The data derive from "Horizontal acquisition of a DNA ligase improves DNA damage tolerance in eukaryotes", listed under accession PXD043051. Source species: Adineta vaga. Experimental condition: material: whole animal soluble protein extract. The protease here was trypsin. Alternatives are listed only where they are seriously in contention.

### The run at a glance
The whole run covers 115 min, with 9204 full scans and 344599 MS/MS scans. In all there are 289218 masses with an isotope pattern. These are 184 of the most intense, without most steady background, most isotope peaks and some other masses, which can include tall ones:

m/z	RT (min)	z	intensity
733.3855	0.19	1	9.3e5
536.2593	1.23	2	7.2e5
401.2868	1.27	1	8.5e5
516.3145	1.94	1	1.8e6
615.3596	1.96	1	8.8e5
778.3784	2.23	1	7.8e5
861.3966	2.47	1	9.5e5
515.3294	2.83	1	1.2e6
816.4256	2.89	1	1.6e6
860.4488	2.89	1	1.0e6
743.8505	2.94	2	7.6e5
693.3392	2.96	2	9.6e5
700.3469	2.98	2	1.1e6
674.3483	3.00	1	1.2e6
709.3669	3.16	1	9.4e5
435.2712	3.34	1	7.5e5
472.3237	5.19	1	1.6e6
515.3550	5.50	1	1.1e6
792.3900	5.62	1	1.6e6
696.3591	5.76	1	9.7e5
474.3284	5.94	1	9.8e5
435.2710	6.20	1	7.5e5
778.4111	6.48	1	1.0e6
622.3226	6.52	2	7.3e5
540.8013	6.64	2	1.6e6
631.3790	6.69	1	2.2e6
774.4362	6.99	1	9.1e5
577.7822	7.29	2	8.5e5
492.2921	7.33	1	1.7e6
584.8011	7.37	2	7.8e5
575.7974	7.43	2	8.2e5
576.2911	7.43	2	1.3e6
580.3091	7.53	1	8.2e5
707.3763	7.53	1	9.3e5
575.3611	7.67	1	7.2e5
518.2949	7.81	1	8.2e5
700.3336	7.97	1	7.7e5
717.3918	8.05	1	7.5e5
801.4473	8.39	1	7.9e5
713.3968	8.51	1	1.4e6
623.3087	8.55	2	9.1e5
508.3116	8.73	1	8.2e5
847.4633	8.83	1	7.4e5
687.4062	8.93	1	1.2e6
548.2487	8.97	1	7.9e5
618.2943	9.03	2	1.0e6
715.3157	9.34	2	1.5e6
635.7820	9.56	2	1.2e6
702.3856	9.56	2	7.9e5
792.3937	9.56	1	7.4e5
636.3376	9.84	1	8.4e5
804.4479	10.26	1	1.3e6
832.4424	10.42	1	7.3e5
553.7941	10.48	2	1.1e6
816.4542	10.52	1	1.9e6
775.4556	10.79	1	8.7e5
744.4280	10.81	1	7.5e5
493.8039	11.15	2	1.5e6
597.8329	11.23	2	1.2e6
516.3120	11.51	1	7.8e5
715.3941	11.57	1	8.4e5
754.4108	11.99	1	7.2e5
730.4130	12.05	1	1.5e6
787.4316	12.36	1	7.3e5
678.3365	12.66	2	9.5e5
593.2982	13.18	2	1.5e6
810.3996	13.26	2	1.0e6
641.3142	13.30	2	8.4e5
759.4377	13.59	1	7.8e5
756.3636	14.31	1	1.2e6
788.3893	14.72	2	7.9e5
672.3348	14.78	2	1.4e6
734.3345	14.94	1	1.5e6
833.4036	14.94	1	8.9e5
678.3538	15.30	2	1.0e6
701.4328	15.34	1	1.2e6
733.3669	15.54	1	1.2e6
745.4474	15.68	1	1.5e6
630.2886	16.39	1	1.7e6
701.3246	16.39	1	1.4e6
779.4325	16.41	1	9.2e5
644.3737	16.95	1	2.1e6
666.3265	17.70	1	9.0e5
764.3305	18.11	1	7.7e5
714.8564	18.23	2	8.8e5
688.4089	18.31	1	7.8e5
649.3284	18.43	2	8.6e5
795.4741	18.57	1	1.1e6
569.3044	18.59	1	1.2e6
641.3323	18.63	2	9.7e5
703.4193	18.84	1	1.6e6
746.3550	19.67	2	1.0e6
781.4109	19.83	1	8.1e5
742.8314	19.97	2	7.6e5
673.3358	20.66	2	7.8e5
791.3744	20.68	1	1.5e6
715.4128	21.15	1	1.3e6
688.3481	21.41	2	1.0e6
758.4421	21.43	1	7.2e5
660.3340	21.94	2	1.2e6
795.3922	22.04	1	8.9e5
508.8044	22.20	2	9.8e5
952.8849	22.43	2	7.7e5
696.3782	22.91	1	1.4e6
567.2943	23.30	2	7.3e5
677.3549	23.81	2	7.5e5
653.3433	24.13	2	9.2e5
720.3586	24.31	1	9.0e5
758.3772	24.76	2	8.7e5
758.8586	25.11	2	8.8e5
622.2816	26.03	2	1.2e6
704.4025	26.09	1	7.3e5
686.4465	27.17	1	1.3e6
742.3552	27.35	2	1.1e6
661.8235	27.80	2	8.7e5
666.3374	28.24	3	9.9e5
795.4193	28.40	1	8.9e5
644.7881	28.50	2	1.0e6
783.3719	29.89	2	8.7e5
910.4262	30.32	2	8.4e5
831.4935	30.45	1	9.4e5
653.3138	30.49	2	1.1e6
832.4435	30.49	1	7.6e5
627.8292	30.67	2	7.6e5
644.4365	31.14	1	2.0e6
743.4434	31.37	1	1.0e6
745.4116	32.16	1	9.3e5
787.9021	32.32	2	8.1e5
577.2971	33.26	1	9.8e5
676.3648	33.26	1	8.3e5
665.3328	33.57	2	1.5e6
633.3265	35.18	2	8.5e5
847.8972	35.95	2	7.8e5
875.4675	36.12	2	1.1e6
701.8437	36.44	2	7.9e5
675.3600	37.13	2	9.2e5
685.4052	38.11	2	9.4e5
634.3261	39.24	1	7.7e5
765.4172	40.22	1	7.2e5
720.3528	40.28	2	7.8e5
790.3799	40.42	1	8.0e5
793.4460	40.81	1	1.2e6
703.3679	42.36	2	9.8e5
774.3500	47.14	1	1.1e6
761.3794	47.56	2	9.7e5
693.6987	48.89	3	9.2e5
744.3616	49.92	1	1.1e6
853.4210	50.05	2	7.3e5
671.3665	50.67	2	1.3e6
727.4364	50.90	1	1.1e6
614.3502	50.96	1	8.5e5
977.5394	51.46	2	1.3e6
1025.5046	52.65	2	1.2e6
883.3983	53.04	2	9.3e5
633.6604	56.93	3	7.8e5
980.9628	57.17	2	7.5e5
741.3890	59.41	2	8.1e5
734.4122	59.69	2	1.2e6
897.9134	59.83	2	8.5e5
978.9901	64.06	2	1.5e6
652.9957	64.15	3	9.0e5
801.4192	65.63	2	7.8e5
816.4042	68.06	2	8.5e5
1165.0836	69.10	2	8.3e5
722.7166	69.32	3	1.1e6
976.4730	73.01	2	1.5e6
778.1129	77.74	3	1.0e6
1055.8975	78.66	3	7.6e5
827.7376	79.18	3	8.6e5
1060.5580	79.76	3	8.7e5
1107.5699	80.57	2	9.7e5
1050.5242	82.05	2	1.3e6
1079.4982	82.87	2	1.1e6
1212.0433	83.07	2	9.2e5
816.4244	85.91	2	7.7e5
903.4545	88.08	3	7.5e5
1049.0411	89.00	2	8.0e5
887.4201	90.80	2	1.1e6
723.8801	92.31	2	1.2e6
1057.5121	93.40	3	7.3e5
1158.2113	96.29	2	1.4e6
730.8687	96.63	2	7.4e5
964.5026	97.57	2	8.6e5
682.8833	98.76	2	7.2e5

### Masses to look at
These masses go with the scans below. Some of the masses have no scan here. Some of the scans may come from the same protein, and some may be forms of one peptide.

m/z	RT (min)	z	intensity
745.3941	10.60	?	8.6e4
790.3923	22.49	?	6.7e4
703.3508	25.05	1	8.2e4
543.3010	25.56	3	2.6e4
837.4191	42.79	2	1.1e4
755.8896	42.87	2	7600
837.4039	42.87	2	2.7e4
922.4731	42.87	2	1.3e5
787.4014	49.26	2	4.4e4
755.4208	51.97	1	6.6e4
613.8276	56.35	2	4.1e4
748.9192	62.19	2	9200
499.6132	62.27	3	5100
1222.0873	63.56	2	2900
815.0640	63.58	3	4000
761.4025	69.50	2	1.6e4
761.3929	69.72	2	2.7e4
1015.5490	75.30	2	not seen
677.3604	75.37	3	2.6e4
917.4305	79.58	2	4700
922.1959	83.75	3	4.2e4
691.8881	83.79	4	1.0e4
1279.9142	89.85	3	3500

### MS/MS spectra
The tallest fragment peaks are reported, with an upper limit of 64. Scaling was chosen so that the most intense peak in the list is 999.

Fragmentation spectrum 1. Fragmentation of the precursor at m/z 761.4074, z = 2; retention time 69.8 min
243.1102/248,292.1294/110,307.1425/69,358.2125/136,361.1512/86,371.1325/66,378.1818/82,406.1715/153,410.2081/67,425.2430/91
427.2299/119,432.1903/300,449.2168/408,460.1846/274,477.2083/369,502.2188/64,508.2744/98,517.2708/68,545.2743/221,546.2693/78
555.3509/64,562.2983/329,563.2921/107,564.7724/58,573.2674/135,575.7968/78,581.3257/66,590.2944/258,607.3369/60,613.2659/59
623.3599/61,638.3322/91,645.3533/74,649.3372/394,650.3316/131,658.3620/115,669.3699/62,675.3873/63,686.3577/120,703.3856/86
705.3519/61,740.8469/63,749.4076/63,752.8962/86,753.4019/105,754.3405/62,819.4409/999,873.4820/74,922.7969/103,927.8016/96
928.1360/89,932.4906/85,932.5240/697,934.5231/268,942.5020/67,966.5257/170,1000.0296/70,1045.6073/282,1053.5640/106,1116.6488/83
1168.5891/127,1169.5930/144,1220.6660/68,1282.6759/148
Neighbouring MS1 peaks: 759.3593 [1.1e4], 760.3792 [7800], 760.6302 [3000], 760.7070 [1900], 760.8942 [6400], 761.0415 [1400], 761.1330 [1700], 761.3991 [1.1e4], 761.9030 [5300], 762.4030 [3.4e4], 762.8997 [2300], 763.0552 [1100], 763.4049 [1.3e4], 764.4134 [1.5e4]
Peak annotations: 243.1102 -> int. GAN | 292.1294 -> b_3 | 307.1425 -> y_2 | 361.1512 -> y_3-NH3 | 378.1818 -> y_3 | 406.1715 -> b_4 | 432.1903 -> y_4-NH3 | 449.2168 -> y_4 | 460.1846 -> b_5-NH3 | 477.2083 -> b_5 | 545.2743 -> y_5-NH3 | 562.2983 -> y_5 | 573.2674 -> b_6-NH3 | 590.2944 -> b_6 | 607.3369 -> y_12-NH3^2 | 649.3372 -> y_6 | 675.3873 -> a_7 | 686.3577 -> b_7-NH3 | 703.3856 -> b_7 | 752.8962 -> precursor-NH3^2 | 753.4019 -> precursor-NH3^2 13C | 819.4409 -> y_8 | 873.4820 -> b_9 | 932.5240 -> y_9 | 942.5020 -> b_10-H2O | 1045.6073 -> y_10 | 1116.6488 -> y_11
Rank 1: YGANAILGISIAAC[+57.0215]K (medium, 75%)

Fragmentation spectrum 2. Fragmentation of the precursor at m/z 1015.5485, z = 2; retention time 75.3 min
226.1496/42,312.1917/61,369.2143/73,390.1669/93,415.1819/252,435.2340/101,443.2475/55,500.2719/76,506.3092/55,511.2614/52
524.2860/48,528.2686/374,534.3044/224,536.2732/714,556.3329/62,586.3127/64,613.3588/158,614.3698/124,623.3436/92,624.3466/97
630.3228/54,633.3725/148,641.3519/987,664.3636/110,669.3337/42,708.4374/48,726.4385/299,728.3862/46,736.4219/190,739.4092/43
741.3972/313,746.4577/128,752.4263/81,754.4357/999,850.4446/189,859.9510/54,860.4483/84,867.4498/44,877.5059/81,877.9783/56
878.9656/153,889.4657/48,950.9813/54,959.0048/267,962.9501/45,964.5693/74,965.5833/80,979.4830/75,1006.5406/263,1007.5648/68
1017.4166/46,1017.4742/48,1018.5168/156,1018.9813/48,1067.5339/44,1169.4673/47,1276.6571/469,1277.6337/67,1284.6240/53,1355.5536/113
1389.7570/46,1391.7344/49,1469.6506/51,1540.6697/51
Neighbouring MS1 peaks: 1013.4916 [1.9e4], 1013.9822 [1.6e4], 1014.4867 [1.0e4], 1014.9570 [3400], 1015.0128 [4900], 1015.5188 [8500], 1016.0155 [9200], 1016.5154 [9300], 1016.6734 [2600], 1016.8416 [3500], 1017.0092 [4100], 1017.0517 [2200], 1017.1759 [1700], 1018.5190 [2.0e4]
Peak annotations: no assignments
Rank 1: no peptide assigned

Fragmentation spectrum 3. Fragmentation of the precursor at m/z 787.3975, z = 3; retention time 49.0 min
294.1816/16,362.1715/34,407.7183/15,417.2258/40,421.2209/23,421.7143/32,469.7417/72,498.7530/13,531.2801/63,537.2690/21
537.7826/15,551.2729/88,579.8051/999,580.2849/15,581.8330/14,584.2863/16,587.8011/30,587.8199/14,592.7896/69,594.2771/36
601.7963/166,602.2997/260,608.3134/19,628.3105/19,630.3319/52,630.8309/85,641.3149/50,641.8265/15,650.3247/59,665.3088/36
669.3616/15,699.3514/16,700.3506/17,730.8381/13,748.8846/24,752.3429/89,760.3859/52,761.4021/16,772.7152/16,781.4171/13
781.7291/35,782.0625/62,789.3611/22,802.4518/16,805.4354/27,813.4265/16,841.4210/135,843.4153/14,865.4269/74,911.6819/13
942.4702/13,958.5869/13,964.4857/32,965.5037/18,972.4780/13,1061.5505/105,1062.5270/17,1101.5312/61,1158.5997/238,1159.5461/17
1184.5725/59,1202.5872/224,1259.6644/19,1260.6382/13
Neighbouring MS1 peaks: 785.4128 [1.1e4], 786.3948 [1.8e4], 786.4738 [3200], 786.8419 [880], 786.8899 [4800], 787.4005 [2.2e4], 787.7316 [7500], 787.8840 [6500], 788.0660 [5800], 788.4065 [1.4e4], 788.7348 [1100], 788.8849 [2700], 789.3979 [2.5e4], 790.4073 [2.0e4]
Peak annotations: 531.2801 -> y_9^2 | 551.2729 -> b_10^2 | 579.8051 -> y_10^2 | 592.7896 -> b_11-H2O^2 | 601.7963 -> b_11^2 | 630.3319 -> y_11^2 | 641.3149 -> b_12-H2O^2 | 650.3247 -> b_12^2 | 781.7291 -> precursor-NH3^3 | 782.0625 -> precursor-NH3^3 13C | 1061.5505 -> y_9 | 1101.5312 -> b_10 | 1158.5997 -> y_10 | 1184.5725 -> b_11-H2O | 1202.5872 -> b_11 | 1259.6644 -> y_11
Rank 1: LDHGQH[+57.0215]IVSGTPGRVTDMINR (very low, 15%) or LDH[+57.0215]GQHIVSGTPGRVTDMINR (very low, 10%) or [+57.0215]-LDHGQHIVSGTPGRVTDMINR (very low, 10%)
Protein: a variant or close relative of RNA helicase (BJG266_LOCUS37109, A0A818RD10, Adineta steineri), if the peptide is right

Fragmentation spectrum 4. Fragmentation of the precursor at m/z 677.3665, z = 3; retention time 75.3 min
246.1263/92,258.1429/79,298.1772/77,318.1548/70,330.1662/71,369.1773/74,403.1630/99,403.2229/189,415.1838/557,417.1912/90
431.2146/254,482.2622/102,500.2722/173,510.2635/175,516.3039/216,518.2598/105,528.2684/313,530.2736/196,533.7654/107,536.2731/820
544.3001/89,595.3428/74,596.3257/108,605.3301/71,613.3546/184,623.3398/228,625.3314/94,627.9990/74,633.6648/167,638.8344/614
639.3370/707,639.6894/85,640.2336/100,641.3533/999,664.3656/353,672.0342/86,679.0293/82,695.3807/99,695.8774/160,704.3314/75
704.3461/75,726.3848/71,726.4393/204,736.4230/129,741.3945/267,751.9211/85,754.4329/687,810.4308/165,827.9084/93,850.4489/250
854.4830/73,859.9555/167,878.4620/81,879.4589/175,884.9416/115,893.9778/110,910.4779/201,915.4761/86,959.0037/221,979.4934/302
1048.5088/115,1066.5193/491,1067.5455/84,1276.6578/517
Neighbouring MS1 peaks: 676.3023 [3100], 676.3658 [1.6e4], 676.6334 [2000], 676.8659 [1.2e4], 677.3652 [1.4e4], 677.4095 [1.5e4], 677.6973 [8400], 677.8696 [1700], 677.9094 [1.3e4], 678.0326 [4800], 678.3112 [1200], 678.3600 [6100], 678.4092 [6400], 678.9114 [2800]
Peak annotations: no assignments
Rank 1: not identified

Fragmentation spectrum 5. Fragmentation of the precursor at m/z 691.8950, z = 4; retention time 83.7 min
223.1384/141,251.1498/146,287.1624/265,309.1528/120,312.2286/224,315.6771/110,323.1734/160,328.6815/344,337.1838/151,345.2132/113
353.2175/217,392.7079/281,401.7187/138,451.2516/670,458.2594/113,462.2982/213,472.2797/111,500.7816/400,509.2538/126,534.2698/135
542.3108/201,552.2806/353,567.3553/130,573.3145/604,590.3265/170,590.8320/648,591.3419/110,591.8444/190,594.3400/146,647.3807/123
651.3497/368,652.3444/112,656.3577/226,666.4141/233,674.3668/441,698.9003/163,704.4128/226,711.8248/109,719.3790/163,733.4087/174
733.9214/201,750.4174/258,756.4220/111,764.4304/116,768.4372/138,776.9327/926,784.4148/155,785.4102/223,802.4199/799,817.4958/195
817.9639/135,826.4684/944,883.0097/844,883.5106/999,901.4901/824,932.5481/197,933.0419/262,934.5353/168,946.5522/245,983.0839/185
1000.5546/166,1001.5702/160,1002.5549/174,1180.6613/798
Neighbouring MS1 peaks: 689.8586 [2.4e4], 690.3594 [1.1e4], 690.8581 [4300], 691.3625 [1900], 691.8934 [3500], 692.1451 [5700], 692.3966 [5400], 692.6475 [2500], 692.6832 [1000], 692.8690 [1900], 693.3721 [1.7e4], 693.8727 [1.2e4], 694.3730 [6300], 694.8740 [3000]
Peak annotations: 223.1384 -> y_4-NH3^2 | 251.1498 -> b_2 | 287.1624 -> b_5^2 | 312.2286 -> int. VVL | 323.1734 -> int. PPQ | 328.6815 -> b_6-H2O^2 | 392.7079 -> b_7-H2O^2 | 401.7187 -> b_7^2 | 451.2516 -> b_8^2 | 462.2982 -> y_4 | 500.7816 -> b_9^2 | 542.3108 -> y_9^2 | 552.2806 -> int. PPQTQ | 573.3145 -> b_5 | 590.3265 -> int. PHEIL | 590.8320 -> y_10^2 | 591.3419 -> y_5 | 647.3807 -> y_11^2 | 651.3497 -> int. PPQTQV | 656.3577 -> b_6-H2O | 674.3668 -> b_6 | 704.4128 -> y_6 | 733.4087 -> y_13^2 | 768.4372 -> b_21^3 | 776.9327 -> y_14^2 | 784.4148 -> b_7-H2O | 802.4199 -> b_7 | 817.4958 -> y_7 | 817.9639 -> y_15-NH3^2 | 826.4684 -> y_15^2 | 883.0097 -> y_16^2 | 883.5106 -> y_16^2 13C | 901.4901 -> b_8 | 932.5481 -> y_17^2 | 933.0419 -> y_17^2 13C | 946.5522 -> y_8 | 1000.5546 -> b_9 | 1180.6613 -> y_10
Rank 1: HLPPQTQVVLVSATLPHEILEITTK (high, 99%)
Protein: a variant or close relative of RNA helicase (BJG266_LOCUS37109, A0A818RD10, Adineta steineri)

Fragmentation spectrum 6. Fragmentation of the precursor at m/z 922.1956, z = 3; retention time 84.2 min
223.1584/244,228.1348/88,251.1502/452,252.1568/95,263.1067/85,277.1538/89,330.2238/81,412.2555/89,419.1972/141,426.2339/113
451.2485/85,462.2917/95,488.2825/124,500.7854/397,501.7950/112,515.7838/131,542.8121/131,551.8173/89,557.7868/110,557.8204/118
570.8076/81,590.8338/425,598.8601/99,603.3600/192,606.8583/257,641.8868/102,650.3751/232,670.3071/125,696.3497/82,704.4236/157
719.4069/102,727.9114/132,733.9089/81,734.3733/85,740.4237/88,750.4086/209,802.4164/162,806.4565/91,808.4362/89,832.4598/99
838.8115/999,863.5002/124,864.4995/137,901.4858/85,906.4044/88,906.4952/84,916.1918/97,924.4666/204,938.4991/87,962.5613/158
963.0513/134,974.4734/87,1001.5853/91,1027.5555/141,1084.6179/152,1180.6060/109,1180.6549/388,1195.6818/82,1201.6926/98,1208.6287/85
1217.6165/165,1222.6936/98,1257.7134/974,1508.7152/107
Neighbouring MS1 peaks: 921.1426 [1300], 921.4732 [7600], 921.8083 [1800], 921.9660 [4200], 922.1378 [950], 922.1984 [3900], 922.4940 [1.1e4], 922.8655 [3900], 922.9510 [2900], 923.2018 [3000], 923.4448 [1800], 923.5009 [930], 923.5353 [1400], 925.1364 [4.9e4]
The same neutral mass as scan 5, at another charge and at about the same time. Shared peaks include that scan's b_7, b_8, b_8^2, b_9^2, y_4, y_6, y_10 and y_10^2.
Peak annotations: 223.1584 -> a_2 | 228.1348 -> int. QV | 251.1502 -> b_2 | 451.2485 -> b_8^2 | 462.2917 -> y_4 | 500.7854 -> b_9^2 | 590.8338 -> y_10^2 | 606.8583 -> b_11^2 | 650.3751 -> b_12^2 | 704.4236 -> y_6 | 727.9114 -> b_14-NH3^2 | 802.4164 -> b_7 | 806.4565 -> y_22^3 | 838.8115 -> y_23^3 | 901.4858 -> b_8 | 916.1918 -> precursor-H2O^3 | 1180.6549 -> y_10 | 1195.6818 -> b_11-NH3 | 1257.7134 -> y_23^2
Rank 1: HLPPQTQVVLVSATLPHEILEITTK (fairly high, 90%)
Protein: a variant or close relative of RNA helicase (BJG266_LOCUS37109, A0A818RD10, Adineta steineri)

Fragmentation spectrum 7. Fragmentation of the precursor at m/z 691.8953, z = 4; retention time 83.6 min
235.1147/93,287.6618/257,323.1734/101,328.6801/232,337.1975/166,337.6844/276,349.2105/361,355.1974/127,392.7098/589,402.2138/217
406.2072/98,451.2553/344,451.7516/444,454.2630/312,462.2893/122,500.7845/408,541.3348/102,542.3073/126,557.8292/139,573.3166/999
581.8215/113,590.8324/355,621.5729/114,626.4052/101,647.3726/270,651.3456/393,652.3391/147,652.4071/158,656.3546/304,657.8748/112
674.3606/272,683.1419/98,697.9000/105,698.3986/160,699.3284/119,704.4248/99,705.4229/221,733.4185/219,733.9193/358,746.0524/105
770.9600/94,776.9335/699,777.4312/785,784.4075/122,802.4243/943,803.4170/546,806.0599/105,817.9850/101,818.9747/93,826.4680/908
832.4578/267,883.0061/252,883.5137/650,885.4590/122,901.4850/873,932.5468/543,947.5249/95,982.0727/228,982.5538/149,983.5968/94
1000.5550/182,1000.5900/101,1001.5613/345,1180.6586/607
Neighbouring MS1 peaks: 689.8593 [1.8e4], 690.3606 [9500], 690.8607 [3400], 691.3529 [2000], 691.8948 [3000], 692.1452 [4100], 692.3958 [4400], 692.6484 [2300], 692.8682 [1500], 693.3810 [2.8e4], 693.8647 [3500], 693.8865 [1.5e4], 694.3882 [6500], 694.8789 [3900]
Same precursor as scan 5 and at about the same time. Recurring here: scan 5's y_10, y_10^2, y_11^2, y_13^2, y_14^2, y_15^2, y_16^2 and y_17^2.
Peak annotations: 287.6618 -> y_5-NH3^2 | 323.1734 -> int. PPQ | 328.6801 -> b_6-H2O^2 | 337.6844 -> b_6^2 | 349.2105 -> y_3 | 392.7098 -> b_7-H2O^2 | 451.2553 -> b_8^2 | 462.2893 -> y_4 | 500.7845 -> b_9^2 | 542.3073 -> y_9^2 | 573.3166 -> b_5 | 581.8215 -> y_10-H2O^2 | 590.8324 -> y_10^2 | 647.3726 -> y_11^2 | 651.3456 -> int. PPQTQV | 656.3546 -> b_6-H2O | 674.3606 -> b_6 | 697.9000 -> y_12^2 | 698.3986 -> y_12^2 13C | 704.4248 -> y_6 | 733.4185 -> y_13^2 | 733.9193 -> y_13^2 13C | 776.9335 -> y_14^2 | 777.4312 -> y_14^2 13C | 784.4075 -> b_7-H2O | 802.4243 -> b_7 | 826.4680 -> y_15^2 | 883.0061 -> y_16^2 | 901.4850 -> b_8 | 932.5468 -> y_17^2 | 982.0727 -> y_18^2 | 982.5538 -> b_9-H2O | 1000.5550 -> b_9 | 1180.6586 -> y_10
Rank 1: HLPPQTQVVLVSATLPHEILEITTK (high, 99%)
Protein: a variant or close relative of RNA helicase (BJG266_LOCUS37109, A0A818RD10, Adineta steineri)

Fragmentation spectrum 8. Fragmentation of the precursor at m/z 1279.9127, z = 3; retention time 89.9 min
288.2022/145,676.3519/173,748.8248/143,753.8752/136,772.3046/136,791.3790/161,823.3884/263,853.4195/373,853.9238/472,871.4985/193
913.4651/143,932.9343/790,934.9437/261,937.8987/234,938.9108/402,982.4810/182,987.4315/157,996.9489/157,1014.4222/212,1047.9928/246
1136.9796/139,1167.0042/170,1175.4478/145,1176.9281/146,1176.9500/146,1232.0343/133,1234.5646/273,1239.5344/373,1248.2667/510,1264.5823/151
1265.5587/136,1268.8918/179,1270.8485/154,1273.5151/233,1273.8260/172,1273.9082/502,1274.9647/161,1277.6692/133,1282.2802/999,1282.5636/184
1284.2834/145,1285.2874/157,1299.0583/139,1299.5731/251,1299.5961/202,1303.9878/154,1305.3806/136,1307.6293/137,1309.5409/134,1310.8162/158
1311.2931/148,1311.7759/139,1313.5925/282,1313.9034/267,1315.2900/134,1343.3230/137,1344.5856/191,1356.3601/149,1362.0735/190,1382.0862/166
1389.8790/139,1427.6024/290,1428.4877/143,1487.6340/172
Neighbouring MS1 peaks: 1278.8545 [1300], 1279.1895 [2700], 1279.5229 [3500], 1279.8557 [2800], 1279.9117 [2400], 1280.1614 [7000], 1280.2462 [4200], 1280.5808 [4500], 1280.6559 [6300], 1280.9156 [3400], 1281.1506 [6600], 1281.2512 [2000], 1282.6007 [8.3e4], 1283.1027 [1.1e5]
Peak annotations: no assignments
Rank 1: no confident match

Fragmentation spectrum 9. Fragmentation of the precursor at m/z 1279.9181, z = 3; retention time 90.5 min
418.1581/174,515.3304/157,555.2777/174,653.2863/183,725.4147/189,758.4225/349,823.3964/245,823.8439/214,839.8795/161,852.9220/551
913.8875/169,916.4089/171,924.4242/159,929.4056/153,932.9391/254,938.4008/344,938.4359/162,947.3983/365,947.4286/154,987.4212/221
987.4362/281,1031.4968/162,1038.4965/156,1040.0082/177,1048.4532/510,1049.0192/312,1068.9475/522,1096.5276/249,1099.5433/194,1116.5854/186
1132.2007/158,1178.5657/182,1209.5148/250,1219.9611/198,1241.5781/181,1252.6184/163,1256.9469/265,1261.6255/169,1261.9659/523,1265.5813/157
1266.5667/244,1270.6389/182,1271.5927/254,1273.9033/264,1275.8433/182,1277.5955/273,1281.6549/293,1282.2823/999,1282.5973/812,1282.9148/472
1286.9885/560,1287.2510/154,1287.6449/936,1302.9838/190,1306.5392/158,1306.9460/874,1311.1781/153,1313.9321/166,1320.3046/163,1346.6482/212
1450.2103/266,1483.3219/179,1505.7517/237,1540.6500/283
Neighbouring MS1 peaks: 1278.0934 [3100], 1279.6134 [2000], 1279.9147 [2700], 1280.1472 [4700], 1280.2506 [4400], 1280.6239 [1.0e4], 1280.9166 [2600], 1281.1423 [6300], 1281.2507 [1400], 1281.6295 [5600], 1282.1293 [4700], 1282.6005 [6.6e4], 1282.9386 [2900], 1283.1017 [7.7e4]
Peak annotations: 515.3304 -> y_4 | 653.2863 -> b_6 | 758.4225 -> y_6 | 823.3964 -> b_8 | 823.8439 -> b_15^2 | 852.9220 -> y_14^2 | 924.4242 -> y_15-NH3^2 | 932.9391 -> y_15^2 | 987.4362 -> b_18^2 | 1096.5276 -> y_18^2 | 1116.5854 -> y_9 | 1273.9033 -> precursor-H2O^3 | 1540.6500 -> b_27^2
Rank 1: TGHDIEAVDFETSEDVEVC[+57.0215]PTFD[+57.0215]AMNLNENLLR (very low, 35%)
Protein: RNA helicase (BJG266_LOCUS37109, A0A818RD10, Adineta steineri), if the peptide is right

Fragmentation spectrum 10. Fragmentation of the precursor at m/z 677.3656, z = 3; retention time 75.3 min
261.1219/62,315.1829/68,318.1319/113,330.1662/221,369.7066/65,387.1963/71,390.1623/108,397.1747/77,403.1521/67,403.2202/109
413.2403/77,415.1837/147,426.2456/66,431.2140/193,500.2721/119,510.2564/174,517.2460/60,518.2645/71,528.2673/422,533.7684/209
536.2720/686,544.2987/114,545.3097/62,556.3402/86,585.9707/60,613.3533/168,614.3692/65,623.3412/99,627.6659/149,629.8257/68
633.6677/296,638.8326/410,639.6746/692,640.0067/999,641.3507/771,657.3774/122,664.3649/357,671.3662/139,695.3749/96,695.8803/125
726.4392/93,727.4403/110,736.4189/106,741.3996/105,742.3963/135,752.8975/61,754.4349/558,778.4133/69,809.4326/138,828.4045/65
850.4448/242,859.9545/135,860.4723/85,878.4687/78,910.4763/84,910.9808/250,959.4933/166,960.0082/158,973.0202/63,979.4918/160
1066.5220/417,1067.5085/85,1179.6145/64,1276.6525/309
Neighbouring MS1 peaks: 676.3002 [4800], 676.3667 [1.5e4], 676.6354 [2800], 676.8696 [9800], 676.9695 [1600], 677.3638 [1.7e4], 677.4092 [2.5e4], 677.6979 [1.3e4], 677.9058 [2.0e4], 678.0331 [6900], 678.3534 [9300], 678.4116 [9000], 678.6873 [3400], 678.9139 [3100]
Peak annotations: no assignments
Rank 1: none found

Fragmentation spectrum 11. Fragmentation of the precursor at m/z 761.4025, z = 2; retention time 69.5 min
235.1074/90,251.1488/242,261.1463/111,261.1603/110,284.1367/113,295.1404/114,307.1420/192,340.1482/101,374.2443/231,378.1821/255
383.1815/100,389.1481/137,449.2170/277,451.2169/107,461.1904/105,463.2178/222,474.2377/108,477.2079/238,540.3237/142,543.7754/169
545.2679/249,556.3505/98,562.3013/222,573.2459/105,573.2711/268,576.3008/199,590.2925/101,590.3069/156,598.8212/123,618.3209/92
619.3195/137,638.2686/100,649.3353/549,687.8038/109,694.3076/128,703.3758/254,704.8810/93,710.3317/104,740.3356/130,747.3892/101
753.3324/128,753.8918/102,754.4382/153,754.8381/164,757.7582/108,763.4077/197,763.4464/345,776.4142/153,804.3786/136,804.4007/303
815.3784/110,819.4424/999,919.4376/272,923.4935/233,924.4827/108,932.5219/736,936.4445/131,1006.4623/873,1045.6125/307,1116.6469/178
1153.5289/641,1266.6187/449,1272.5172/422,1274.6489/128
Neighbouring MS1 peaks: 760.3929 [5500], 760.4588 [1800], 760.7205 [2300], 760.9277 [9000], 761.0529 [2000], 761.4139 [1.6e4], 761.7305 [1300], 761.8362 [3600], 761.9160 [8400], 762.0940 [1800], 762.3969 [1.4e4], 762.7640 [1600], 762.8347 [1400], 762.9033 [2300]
Peak annotations: 307.1420 -> y_2 | 378.1821 -> y_3 | 389.1481 -> b_4-NH3 | 449.2170 -> y_4 | 477.2079 -> b_5 | 545.2679 -> y_5-NH3 | 562.3013 -> y_5 | 573.2711 -> b_6-NH3 | 590.2925 -> b_6 | 649.3353 -> y_6 | 703.3758 -> b_7 | 819.4424 -> y_8 | 932.5219 -> y_9 | 1045.6125 -> y_10 | 1116.6469 -> y_11
Rank 1: YGANAILGISIAAC[+57.0215]K (medium, 75%)

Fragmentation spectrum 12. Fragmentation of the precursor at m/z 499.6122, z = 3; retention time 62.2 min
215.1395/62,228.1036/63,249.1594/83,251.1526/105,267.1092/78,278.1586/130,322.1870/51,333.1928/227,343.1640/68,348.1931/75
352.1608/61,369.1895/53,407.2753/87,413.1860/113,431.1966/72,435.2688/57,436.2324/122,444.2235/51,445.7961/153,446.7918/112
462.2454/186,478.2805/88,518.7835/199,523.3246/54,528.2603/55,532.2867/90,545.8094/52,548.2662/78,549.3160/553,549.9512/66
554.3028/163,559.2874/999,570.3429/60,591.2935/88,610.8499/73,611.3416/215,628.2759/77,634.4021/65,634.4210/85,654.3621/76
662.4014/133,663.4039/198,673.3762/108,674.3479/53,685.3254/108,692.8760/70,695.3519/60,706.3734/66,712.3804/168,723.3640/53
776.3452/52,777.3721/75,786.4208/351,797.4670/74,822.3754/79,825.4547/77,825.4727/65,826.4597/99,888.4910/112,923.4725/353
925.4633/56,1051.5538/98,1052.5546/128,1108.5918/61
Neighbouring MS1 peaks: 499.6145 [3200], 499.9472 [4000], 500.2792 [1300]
Peak annotations: 249.1594 -> a_2 | 322.1870 -> int. AIH | 333.1928 -> y_2 | 348.1931 -> int. YLA | 413.1860 -> int. PEW | 435.2688 -> int. LAIH | 436.2324 -> int. AIHN | 444.2235 -> y_3-H2O | 462.2454 -> y_7^2 | 478.2805 -> int. IHNI | 518.7835 -> y_8^2 | 554.3028 -> y_9^2 | 559.2874 -> y_4 | 610.8499 -> y_10^2 | 654.3621 -> y_5-H2O | 786.4208 -> y_6 | 797.4670 -> a_7 | 825.4547 -> b_7 | 923.4725 -> y_7
Rank 1: IYLAIHNIPEWK (high, 99%)
Protein: Knr4/Smi1-like domain-containing protein (EDS130_LOCUS20480, A0A814PU65, Adineta ricciae)

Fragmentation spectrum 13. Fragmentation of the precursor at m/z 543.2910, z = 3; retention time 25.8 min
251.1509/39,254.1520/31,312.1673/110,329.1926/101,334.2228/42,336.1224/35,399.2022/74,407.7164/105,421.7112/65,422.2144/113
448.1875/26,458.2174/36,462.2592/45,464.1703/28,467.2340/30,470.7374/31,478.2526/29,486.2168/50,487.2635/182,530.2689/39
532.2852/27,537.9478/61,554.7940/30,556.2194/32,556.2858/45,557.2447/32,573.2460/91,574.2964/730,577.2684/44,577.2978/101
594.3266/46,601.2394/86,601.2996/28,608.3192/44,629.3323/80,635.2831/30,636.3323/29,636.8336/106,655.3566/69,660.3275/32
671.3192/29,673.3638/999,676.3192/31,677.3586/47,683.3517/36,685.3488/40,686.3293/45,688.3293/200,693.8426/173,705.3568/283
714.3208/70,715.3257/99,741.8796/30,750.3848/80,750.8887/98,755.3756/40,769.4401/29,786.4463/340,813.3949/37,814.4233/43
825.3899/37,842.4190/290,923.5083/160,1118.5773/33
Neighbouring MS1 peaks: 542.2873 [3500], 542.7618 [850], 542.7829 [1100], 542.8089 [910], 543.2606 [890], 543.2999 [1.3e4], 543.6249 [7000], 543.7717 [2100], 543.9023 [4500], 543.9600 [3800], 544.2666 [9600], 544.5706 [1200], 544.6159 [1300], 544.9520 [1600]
Peak annotations: 251.1509 -> int. HI | 312.1673 -> y_3-NH3 | 329.1926 -> y_3 | 336.1224 -> int. DYG | 421.7112 -> b_7^2 | 462.2592 -> y_9^2 | 478.2526 -> b_8^2 | 487.2635 -> y_5 | 554.7940 -> y_11^2 | 556.2858 -> y_6-H2O | 574.2964 -> y_6 | 577.2978 -> b_5 | 636.3323 -> y_12^2 | 655.3566 -> y_7-H2O | 673.3638 -> y_7 | 677.3586 -> a_6 | 688.3293 -> b_6-NH3 | 693.8426 -> y_13^2 | 705.3568 -> b_6 | 741.8796 -> y_14-NH3^2 | 750.3848 -> y_14^2 | 750.8887 -> y_14^2 13C | 786.4463 -> y_8 | 814.4233 -> a_7 | 825.3899 -> b_7-NH3 | 842.4190 -> b_7 | 923.5083 -> y_9
Rank 1: KLDYGQHIVSGTPGR (high, 99%)
Protein: RNA helicase (BJG266_LOCUS37109, A0A818RD10, Adineta steineri)

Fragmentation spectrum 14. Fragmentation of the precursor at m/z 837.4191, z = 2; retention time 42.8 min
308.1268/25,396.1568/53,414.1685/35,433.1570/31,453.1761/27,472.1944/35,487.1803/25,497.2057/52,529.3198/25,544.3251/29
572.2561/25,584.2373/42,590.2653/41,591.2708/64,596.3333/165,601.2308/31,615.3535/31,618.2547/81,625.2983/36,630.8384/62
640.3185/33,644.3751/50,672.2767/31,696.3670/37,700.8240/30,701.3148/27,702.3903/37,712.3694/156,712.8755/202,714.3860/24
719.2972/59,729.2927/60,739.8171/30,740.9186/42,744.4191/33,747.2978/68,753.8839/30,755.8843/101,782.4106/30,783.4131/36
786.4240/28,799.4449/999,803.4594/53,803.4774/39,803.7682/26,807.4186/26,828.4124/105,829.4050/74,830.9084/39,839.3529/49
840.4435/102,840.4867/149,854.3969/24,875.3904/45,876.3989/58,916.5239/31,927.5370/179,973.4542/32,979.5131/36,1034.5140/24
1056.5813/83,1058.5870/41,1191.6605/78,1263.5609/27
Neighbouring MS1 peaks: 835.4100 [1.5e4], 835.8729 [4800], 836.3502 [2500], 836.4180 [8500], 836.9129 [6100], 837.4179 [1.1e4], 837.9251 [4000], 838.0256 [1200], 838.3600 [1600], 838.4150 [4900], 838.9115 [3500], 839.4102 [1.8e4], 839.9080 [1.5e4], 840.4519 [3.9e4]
Peak annotations: 308.1268 -> int. SYG | 396.1568 -> b_3-H2O | 414.1685 -> b_3 | 453.1761 -> b_4-H2O | 497.2057 -> int. YGFE | 544.3251 -> y_4 | 590.2653 -> a_5 | 615.3535 -> y_5 | 618.2547 -> b_5 | 630.8384 -> y_11^2 | 702.3903 -> y_6 | 712.3694 -> y_12^2 | 712.8755 -> y_12^2 13C | 729.2927 -> b_6-H2O | 747.2978 -> b_6 | 755.8843 -> y_13^2 | 782.4106 -> y_7-NH3 | 799.4449 -> y_7 | 828.4124 -> precursor-H2O^2 | 875.3904 -> b_7 | 927.5370 -> y_8 | 1056.5813 -> y_9
Rank 1: YSYGFEKPSAIQQR (high, 99%)
Protein: RNA helicase (BJG266_LOCUS37109, A0A818RD10, Adineta steineri)

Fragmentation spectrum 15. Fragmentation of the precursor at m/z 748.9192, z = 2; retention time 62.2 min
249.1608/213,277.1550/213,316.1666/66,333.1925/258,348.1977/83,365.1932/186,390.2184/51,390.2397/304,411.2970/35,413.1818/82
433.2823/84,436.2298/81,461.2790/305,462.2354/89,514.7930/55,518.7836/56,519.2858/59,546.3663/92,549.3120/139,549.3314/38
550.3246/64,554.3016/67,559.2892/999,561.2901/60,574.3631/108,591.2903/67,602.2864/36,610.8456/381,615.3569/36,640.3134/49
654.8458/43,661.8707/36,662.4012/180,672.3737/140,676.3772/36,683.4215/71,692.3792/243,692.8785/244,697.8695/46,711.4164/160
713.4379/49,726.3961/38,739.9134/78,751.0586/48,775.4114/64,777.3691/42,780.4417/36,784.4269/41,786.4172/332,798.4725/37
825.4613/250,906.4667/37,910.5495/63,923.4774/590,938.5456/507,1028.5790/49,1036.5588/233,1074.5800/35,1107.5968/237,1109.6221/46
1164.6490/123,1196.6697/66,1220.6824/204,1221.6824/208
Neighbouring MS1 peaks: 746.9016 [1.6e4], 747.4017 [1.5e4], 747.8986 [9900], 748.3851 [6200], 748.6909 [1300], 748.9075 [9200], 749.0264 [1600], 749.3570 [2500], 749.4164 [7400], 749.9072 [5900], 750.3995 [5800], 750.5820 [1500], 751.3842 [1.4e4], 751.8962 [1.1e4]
The same neutral mass as scan 12, in a different charge state and at about the same time. The peaks in common include scan 12's b_7, y_2, y_4, y_6, y_7, y_8^2, y_9^2 and y_10^2.
Peak annotations: 249.1608 -> a_2 | 277.1550 -> b_2 | 316.1666 -> y_2-NH3 | 333.1925 -> y_2 | 365.1932 -> int. IHN | 390.2397 -> b_3 | 413.1818 -> int. PEW | 433.2823 -> a_4 | 436.2298 -> int. AIHN | 461.2790 -> b_4 | 462.2354 -> y_3 | 518.7836 -> y_8^2 | 519.2858 -> y_8^2 13C | 546.3663 -> a_5 | 554.3016 -> y_9^2 | 559.2892 -> y_4 | 574.3631 -> b_5 | 610.8456 -> y_10^2 | 672.3737 -> y_5 | 683.4215 -> a_6 | 692.3792 -> y_11^2 | 692.8785 -> y_11^2 13C | 711.4164 -> b_6 | 739.9134 -> precursor-H2O^2 | 786.4172 -> y_6 | 825.4613 -> b_7 | 910.5495 -> a_8 | 923.4774 -> y_7 | 938.5456 -> b_8 | 1036.5588 -> y_8 | 1107.5968 -> y_9 | 1164.6490 -> b_10 | 1220.6824 -> y_10 | 1221.6824 -> y_10 13C
Rank 1: IYLAIHNIPEWK (high, 99%)
Protein: Knr4/Smi1-like domain-containing protein (EDS130_LOCUS20480, A0A814PU65, Adineta ricciae)

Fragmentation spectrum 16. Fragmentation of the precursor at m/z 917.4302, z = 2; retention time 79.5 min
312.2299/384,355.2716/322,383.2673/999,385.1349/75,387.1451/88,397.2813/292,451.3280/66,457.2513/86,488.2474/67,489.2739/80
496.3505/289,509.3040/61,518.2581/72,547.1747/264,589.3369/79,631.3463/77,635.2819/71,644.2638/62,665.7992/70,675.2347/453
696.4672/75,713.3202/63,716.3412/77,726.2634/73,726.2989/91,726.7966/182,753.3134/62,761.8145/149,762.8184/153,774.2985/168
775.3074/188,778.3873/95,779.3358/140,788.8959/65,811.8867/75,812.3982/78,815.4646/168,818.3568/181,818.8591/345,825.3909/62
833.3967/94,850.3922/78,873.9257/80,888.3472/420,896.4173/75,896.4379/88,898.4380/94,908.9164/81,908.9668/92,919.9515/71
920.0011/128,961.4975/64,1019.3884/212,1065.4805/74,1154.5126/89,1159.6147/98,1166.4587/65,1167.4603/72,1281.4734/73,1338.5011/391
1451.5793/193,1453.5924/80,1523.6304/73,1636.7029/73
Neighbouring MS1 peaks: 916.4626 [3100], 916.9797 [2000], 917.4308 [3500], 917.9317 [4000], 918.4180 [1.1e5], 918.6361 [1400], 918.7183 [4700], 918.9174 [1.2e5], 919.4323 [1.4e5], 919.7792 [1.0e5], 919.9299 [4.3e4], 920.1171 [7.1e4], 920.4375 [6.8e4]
Peak annotations: 312.2299 -> b_3 | 355.2716 -> a_4 | 383.2673 -> b_4 | 387.1451 -> y_3 | 397.2813 -> int. VLAI | 496.3505 -> b_5 | 547.1747 -> y_4 | 675.2347 -> y_5 | 726.2989 -> y_12^2 | 753.3134 -> y_13-NH3^2 | 761.8145 -> y_13^2 | 774.2985 -> y_6 | 815.4646 -> b_8 | 818.3568 -> y_14^2 | 818.8591 -> y_14^2 13C | 888.3472 -> y_7 | 908.9164 -> precursor-NH3^2 | 1019.3884 -> y_8 | 1159.6147 -> b_11 | 1166.4587 -> y_9 | 1167.4603 -> y_9 13C | 1281.4734 -> y_10 | 1338.5011 -> y_11 | 1451.5793 -> y_12
Rank 1: VVLAIGDFMNVQC[+57.0215]HAC[+57.0215] (high, 99%)
Protein: a variant or close relative of RNA helicase (BJG266_LOCUS37109, A0A818RD10, Adineta steineri)

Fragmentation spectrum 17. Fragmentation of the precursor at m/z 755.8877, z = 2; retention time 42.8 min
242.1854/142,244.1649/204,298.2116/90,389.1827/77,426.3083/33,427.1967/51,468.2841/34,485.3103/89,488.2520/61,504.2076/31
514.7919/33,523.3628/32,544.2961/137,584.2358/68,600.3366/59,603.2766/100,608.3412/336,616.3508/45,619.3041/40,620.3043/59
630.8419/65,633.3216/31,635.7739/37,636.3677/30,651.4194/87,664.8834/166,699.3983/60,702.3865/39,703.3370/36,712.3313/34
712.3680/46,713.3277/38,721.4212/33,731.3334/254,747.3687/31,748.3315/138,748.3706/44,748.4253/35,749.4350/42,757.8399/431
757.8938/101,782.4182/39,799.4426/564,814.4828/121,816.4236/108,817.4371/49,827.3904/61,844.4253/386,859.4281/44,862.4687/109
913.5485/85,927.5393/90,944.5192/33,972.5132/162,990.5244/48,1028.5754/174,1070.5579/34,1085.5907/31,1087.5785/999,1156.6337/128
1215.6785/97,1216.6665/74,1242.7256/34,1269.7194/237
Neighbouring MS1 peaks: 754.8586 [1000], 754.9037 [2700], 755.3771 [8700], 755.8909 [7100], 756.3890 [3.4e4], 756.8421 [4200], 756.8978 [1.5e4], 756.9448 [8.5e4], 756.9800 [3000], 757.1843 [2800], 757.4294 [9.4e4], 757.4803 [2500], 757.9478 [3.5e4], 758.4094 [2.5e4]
Against scan 14, this peptide measures about 163.06 Da lighter. Recurring here: scan 14's y_6, y_7, y_8, y_11^2 and y_12^2. Shifted by that mass: scan 14's b_6 to 584.2358 (b_5 here), b_7 to 712.3313 (b_6 here).
Peak annotations: 584.2358 -> b_5 | 630.8419 -> y_11^2 | 702.3865 -> y_6 | 712.3313 -> b_6 | 712.3680 -> y_12^2 | 747.3687 -> precursor-NH3^2 | 782.4182 -> y_7-NH3 | 799.4426 -> y_7 | 927.5393 -> y_8
Rank 1: SYGFEKPSAIQQR (medium, 75%)
Protein: RNA helicase (BJG266_LOCUS37109, A0A818RD10, Adineta steineri), if the peptide is right

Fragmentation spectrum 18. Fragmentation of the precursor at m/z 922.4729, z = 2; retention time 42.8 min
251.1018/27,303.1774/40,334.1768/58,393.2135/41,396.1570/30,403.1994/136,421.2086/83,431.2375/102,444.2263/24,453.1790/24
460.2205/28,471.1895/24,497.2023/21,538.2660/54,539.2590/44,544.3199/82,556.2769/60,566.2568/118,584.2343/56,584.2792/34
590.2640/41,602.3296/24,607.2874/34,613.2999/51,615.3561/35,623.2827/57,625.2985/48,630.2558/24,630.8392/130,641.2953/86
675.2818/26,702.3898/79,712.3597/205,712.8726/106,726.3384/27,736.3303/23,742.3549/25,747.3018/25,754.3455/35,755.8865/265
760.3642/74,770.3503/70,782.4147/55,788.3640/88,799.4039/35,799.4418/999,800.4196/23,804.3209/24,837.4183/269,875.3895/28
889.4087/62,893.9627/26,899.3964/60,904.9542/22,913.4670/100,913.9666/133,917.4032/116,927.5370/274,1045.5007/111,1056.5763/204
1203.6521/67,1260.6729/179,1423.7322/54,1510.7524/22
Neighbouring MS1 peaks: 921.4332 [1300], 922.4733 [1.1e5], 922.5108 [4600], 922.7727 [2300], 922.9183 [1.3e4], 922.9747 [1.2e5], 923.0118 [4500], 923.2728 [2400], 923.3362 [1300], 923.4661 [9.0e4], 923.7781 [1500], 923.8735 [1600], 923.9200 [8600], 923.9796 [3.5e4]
Against scan 14, this peptide measures about 170.11 Da heavier. Shared peaks include scan 14's y_4, y_5, y_6, y_7, y_8, y_9, y_11^2 and y_13^2. Shifted by that mass: scan 14's b_5 to 788.3640 (b_7 here), b_6 to 917.4032 (b_8 here), b_7 to 1045.5007 (b_9 here).
Peak annotations: 251.1018 -> int. YS | 303.1774 -> y_2 | 334.1768 -> b_3 | 393.2135 -> a_4 | 403.1994 -> b_4-H2O | 421.2086 -> b_4 | 431.2375 -> y_3 | 471.1895 -> int. YSYG | 497.2023 -> int. YGFE | 544.3199 -> y_4 | 566.2568 -> b_5-H2O | 602.3296 -> y_10^2 | 613.2999 -> a_6 | 615.3561 -> y_5 | 623.2827 -> b_6-H2O | 630.8392 -> y_11^2 | 641.2953 -> b_6 | 702.3898 -> y_6 | 755.8865 -> y_13^2 | 760.3642 -> a_7 | 770.3503 -> b_7-H2O | 782.4147 -> y_7-NH3 | 788.3640 -> b_7 | 799.4418 -> y_7 | 837.4183 -> y_14^2 | 889.4087 -> a_8 | 893.9627 -> y_15^2 | 899.3964 -> b_8-H2O | 913.4670 -> precursor-H2O^2 | 913.9666 -> precursor-NH3^2 | 917.4032 -> b_8 | 927.5370 -> y_8 | 1045.5007 -> b_9 | 1056.5763 -> y_9 | 1203.6521 -> y_10 | 1260.6729 -> y_11 | 1423.7322 -> y_12 | 1510.7524 -> y_13
Rank 1: GIYSYGFEKPSAIQQR (high, 99%)
Protein: RNA helicase (BJG266_LOCUS37109, A0A818RD10, Adineta steineri)

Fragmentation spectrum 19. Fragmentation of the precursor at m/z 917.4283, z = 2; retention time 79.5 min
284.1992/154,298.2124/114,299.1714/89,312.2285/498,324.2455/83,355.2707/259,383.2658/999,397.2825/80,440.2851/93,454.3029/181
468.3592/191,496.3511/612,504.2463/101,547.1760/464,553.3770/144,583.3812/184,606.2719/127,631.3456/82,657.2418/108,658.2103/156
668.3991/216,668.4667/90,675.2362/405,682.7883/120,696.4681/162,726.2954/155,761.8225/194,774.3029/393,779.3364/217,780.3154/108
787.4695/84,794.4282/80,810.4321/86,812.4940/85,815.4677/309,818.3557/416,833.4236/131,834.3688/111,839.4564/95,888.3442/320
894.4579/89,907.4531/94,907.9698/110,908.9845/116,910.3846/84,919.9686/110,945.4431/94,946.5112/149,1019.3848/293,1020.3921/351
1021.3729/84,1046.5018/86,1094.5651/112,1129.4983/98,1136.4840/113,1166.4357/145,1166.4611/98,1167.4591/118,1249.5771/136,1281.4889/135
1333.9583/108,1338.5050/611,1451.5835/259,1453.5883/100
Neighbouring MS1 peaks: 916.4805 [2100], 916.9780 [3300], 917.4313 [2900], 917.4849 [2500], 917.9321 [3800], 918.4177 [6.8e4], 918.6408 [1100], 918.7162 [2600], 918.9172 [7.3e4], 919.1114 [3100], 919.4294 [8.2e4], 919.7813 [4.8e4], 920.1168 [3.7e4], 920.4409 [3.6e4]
Same precursor as scan 16 and at about the same time. Recurring here: scan 16's y_8, y_9, y_10, y_11, y_12, y_12^2, y_13^2 and y_14^2.
Peak annotations: 284.1992 -> int. VLA | 298.2124 -> int. LAI | 312.2285 -> b_3 | 355.2707 -> a_4 | 383.2658 -> b_4 | 397.2825 -> int. VLAI | 496.3511 -> b_5 | 547.1760 -> y_4 | 553.3770 -> b_6 | 658.2103 -> y_5-NH3 | 668.3991 -> b_7 | 675.2362 -> y_5 | 726.2954 -> y_12^2 | 761.8225 -> y_13^2 | 774.3029 -> y_6 | 787.4695 -> a_8 | 815.4677 -> b_8 | 818.3557 -> y_14^2 | 888.3442 -> y_7 | 946.5112 -> b_9 | 1019.3848 -> y_8 | 1020.3921 -> y_8 13C | 1166.4611 -> y_9 | 1167.4591 -> y_9 13C | 1281.4889 -> y_10 | 1338.5050 -> y_11 | 1451.5835 -> y_12
Rank 1: VVLAIGDFMNVQC[+57.0215]HAC[+57.0215] (high, 99%)
Protein: a variant or close relative of RNA helicase (BJG266_LOCUS37109, A0A818RD10, Adineta steineri)

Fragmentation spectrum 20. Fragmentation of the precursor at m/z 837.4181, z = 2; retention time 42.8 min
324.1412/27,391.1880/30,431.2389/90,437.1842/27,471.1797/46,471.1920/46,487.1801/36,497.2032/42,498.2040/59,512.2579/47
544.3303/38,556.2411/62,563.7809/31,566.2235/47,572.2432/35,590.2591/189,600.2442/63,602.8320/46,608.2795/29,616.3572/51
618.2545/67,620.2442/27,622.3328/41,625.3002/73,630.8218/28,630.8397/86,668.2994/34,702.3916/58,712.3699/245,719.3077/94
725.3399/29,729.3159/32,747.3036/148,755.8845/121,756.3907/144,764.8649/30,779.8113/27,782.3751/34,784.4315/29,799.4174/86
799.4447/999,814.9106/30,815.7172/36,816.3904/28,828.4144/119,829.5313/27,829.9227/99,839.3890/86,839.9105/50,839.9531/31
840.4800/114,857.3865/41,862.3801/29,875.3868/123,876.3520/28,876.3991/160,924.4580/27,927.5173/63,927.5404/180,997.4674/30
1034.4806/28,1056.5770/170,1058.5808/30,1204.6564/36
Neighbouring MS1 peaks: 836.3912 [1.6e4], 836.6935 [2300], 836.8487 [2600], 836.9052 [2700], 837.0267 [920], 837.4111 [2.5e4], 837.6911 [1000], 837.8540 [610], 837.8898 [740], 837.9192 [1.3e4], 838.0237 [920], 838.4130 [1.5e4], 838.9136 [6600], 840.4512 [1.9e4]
The same precursor as scan 14 and at about the same time. The peaks in common include that scan's y_4, y_6, y_7, y_8, y_9, y_11^2, y_12^2 and y_13^2.
Peak annotations: 431.2389 -> y_3 | 471.1920 -> b_4 | 497.2032 -> int. YGFE | 544.3303 -> y_4 | 590.2591 -> a_5 | 600.2442 -> b_5-H2O | 618.2545 -> b_5 | 622.3328 -> y_11-NH3^2 | 630.8397 -> y_11^2 | 702.3916 -> y_6 | 712.3699 -> y_12^2 | 719.3077 -> a_6 | 747.3036 -> b_6 | 755.8845 -> y_13^2 | 756.3907 -> y_13^2 13C | 799.4447 -> y_7 | 828.4144 -> precursor-H2O^2 | 857.3865 -> b_7-H2O | 875.3868 -> b_7 | 927.5404 -> y_8 | 1056.5770 -> y_9
Rank 1: YSYGFEKPSAIQQR (high, 99%)
Protein: RNA helicase (BJG266_LOCUS37109, A0A818RD10, Adineta steineri)

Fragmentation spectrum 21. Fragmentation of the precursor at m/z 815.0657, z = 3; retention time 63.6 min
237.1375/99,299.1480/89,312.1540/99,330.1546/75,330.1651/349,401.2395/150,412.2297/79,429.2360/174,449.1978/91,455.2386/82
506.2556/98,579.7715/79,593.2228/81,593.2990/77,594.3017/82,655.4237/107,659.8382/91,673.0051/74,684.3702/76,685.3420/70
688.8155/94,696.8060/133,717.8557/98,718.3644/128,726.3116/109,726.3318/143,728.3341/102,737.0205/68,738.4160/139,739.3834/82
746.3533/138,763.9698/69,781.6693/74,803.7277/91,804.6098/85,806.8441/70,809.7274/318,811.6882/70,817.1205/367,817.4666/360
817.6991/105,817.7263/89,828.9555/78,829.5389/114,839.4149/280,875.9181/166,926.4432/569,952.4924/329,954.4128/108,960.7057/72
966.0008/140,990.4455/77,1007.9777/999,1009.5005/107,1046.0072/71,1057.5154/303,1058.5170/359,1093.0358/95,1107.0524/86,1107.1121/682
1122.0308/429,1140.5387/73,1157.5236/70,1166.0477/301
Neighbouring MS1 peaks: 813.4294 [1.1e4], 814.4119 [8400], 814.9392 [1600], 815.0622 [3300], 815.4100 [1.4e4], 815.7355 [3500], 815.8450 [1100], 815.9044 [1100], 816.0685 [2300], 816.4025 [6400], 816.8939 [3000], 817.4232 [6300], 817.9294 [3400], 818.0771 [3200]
Peak annotations: 299.1480 -> y_4^2 | 312.1540 -> b_3-H2O | 330.1651 -> b_3 | 401.2395 -> a_4 | 429.2360 -> b_4 | 696.8060 -> b_12^2 | 717.8557 -> y_12^2 | 726.3318 -> y_5 | 746.3533 -> b_13^2 | 839.4149 -> y_6 | 875.9181 -> y_14^2 | 926.4432 -> y_15^2 | 952.4924 -> y_7 | 1007.9777 -> y_16^2 | 1057.5154 -> y_17^2 | 1122.0308 -> y_18^2
Rank 1: LSEVYTC[+57.0215]RPGDNVLLEC[+57.0215]YVR (high, 99%)
Protein: Ig-like domain-containing protein (XAT740_LOCUS43008, A0A815X380, Adineta ricciae)

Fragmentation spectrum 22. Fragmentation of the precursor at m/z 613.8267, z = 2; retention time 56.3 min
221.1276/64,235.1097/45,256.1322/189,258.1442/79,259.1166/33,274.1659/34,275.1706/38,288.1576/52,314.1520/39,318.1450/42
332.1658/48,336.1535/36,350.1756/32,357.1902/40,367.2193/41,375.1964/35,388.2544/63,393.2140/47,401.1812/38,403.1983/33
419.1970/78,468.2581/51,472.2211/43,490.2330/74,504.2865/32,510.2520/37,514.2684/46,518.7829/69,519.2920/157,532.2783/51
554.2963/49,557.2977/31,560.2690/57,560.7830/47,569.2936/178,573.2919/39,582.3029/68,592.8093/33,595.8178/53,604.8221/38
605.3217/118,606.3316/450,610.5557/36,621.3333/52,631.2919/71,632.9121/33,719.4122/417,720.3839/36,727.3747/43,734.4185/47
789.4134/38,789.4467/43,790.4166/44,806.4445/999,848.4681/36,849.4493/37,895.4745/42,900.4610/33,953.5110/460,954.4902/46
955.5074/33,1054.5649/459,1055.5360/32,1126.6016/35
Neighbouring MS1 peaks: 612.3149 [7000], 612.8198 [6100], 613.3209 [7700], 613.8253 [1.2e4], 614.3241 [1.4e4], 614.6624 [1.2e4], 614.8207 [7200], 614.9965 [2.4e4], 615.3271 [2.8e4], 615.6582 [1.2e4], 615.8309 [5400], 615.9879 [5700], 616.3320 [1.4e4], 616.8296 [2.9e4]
Peak annotations: 235.1097 -> int. FS | 256.1322 -> b_3-H2O | 258.1442 -> y_2-NH3 | 275.1706 -> y_2 | 318.1450 -> int. TFS-H2O | 332.1658 -> int. IAM[+15.9949] | 336.1535 -> int. TFS | 388.2544 -> y_3 | 403.1983 -> b_4-H2O | 419.1970 -> int. SIAM[+15.9949] | 468.2581 -> y_8-H2O^2 | 490.2330 -> b_5-H2O | 518.7829 -> y_9-H2O^2 | 554.2963 -> y_10-H2O^2 | 604.8221 -> precursor-H2O^2 | 605.3217 -> precursor-NH3^2 | 606.3316 -> y_5 | 621.3333 -> b_6 | 719.4122 -> y_6 | 789.4134 -> y_7-NH3 | 806.4445 -> y_7 | 953.5110 -> y_8 | 1054.5649 -> y_9
Rank 1: TATFSIAM[+15.9949]LQK (high, 99%)
Protein: RNA helicase (BJG266_LOCUS37109, A0A818RD10, Adineta steineri)

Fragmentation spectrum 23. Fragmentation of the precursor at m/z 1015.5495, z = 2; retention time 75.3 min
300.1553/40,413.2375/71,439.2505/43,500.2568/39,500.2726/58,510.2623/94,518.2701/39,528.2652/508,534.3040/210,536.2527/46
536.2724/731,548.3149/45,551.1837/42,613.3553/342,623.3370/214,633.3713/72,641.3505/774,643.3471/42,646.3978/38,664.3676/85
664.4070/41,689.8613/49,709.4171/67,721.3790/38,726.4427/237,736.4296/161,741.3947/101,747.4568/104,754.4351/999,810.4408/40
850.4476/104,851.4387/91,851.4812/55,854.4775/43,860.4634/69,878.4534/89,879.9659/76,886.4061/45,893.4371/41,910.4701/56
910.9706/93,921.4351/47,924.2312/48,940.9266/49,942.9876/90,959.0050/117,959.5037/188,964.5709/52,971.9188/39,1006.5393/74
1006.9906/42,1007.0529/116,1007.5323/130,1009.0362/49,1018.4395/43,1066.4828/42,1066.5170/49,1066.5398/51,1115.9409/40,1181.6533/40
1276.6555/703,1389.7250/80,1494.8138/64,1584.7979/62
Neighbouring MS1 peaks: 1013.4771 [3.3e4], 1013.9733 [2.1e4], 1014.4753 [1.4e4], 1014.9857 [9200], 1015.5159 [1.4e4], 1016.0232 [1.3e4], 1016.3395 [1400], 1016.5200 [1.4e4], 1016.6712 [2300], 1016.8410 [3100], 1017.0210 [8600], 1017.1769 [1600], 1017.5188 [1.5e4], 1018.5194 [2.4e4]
Peak annotations: no assignments
Rank 1: no confident match

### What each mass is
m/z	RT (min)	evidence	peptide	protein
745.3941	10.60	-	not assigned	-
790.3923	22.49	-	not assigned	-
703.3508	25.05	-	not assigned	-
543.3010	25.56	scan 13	KLDYGQHIVSGTPGR	RNA helicase (A0A818RD10)
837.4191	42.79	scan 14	YSYGFEKPSAIQQR	RNA helicase (A0A818RD10)
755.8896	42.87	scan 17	SYGFEKPSAIQQR (uncertain)	RNA helicase (A0A818RD10), if the peptide is right
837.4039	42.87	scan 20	YSYGFEKPSAIQQR	RNA helicase (A0A818RD10)
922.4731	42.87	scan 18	GIYSYGFEKPSAIQQR	RNA helicase (A0A818RD10)
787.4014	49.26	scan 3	LDHGQH[+57.0215]IVSGTPGRVTDMINR (only a guess)	a variant or close relative of RNA helicase (A0A818RD10), if the peptide is right
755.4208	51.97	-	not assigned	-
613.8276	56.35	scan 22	TATFSIAM[+15.9949]LQK	RNA helicase (A0A818RD10)
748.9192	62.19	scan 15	IYLAIHNIPEWK	Knr4/Smi1-like domain-containing protein (A0A814PU65)
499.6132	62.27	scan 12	IYLAIHNIPEWK	Knr4/Smi1-like domain-containing protein (A0A814PU65)
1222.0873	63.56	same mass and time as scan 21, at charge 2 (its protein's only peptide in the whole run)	LSEVYTC[+57.0215]RPGDNVLLEC[+57.0215]YVR	Ig-like domain-containing protein (A0A815X380) (rests on one peptide)
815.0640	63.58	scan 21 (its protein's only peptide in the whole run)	LSEVYTC[+57.0215]RPGDNVLLEC[+57.0215]YVR	Ig-like domain-containing protein (A0A815X380) (rests on one peptide)
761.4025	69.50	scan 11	YGANAILGISIAAC[+57.0215]K (uncertain)	-
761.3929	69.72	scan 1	YGANAILGISIAAC[+57.0215]K (uncertain)	-
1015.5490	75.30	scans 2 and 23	not assigned	-
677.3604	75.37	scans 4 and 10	not assigned	-
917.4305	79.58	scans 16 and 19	VVLAIGDFMNVQC[+57.0215]HAC[+57.0215]	a variant or close relative of RNA helicase (A0A818RD10)
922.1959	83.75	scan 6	HLPPQTQVVLVSATLPHEILEITTK	a variant or close relative of RNA helicase (A0A818RD10)
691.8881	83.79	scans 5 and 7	HLPPQTQVVLVSATLPHEILEITTK	a variant or close relative of RNA helicase (A0A818RD10)
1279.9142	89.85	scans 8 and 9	TGHDIEAVDFETSEDVEVC[+57.0215]PTFD[+57.0215]AMNLNENLLR (only a guess)	RNA helicase (A0A818RD10), if the peptide is right

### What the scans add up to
- Scans 5, 6, 7, 13, 14, 16, 18, 19, 20 and 22: 6 peptides of RNA helicase (BJG266_LOCUS37109, A0A818RD10, Adineta steineri) or of its close relatives. Scans 3, 9 and 17 may belong here too.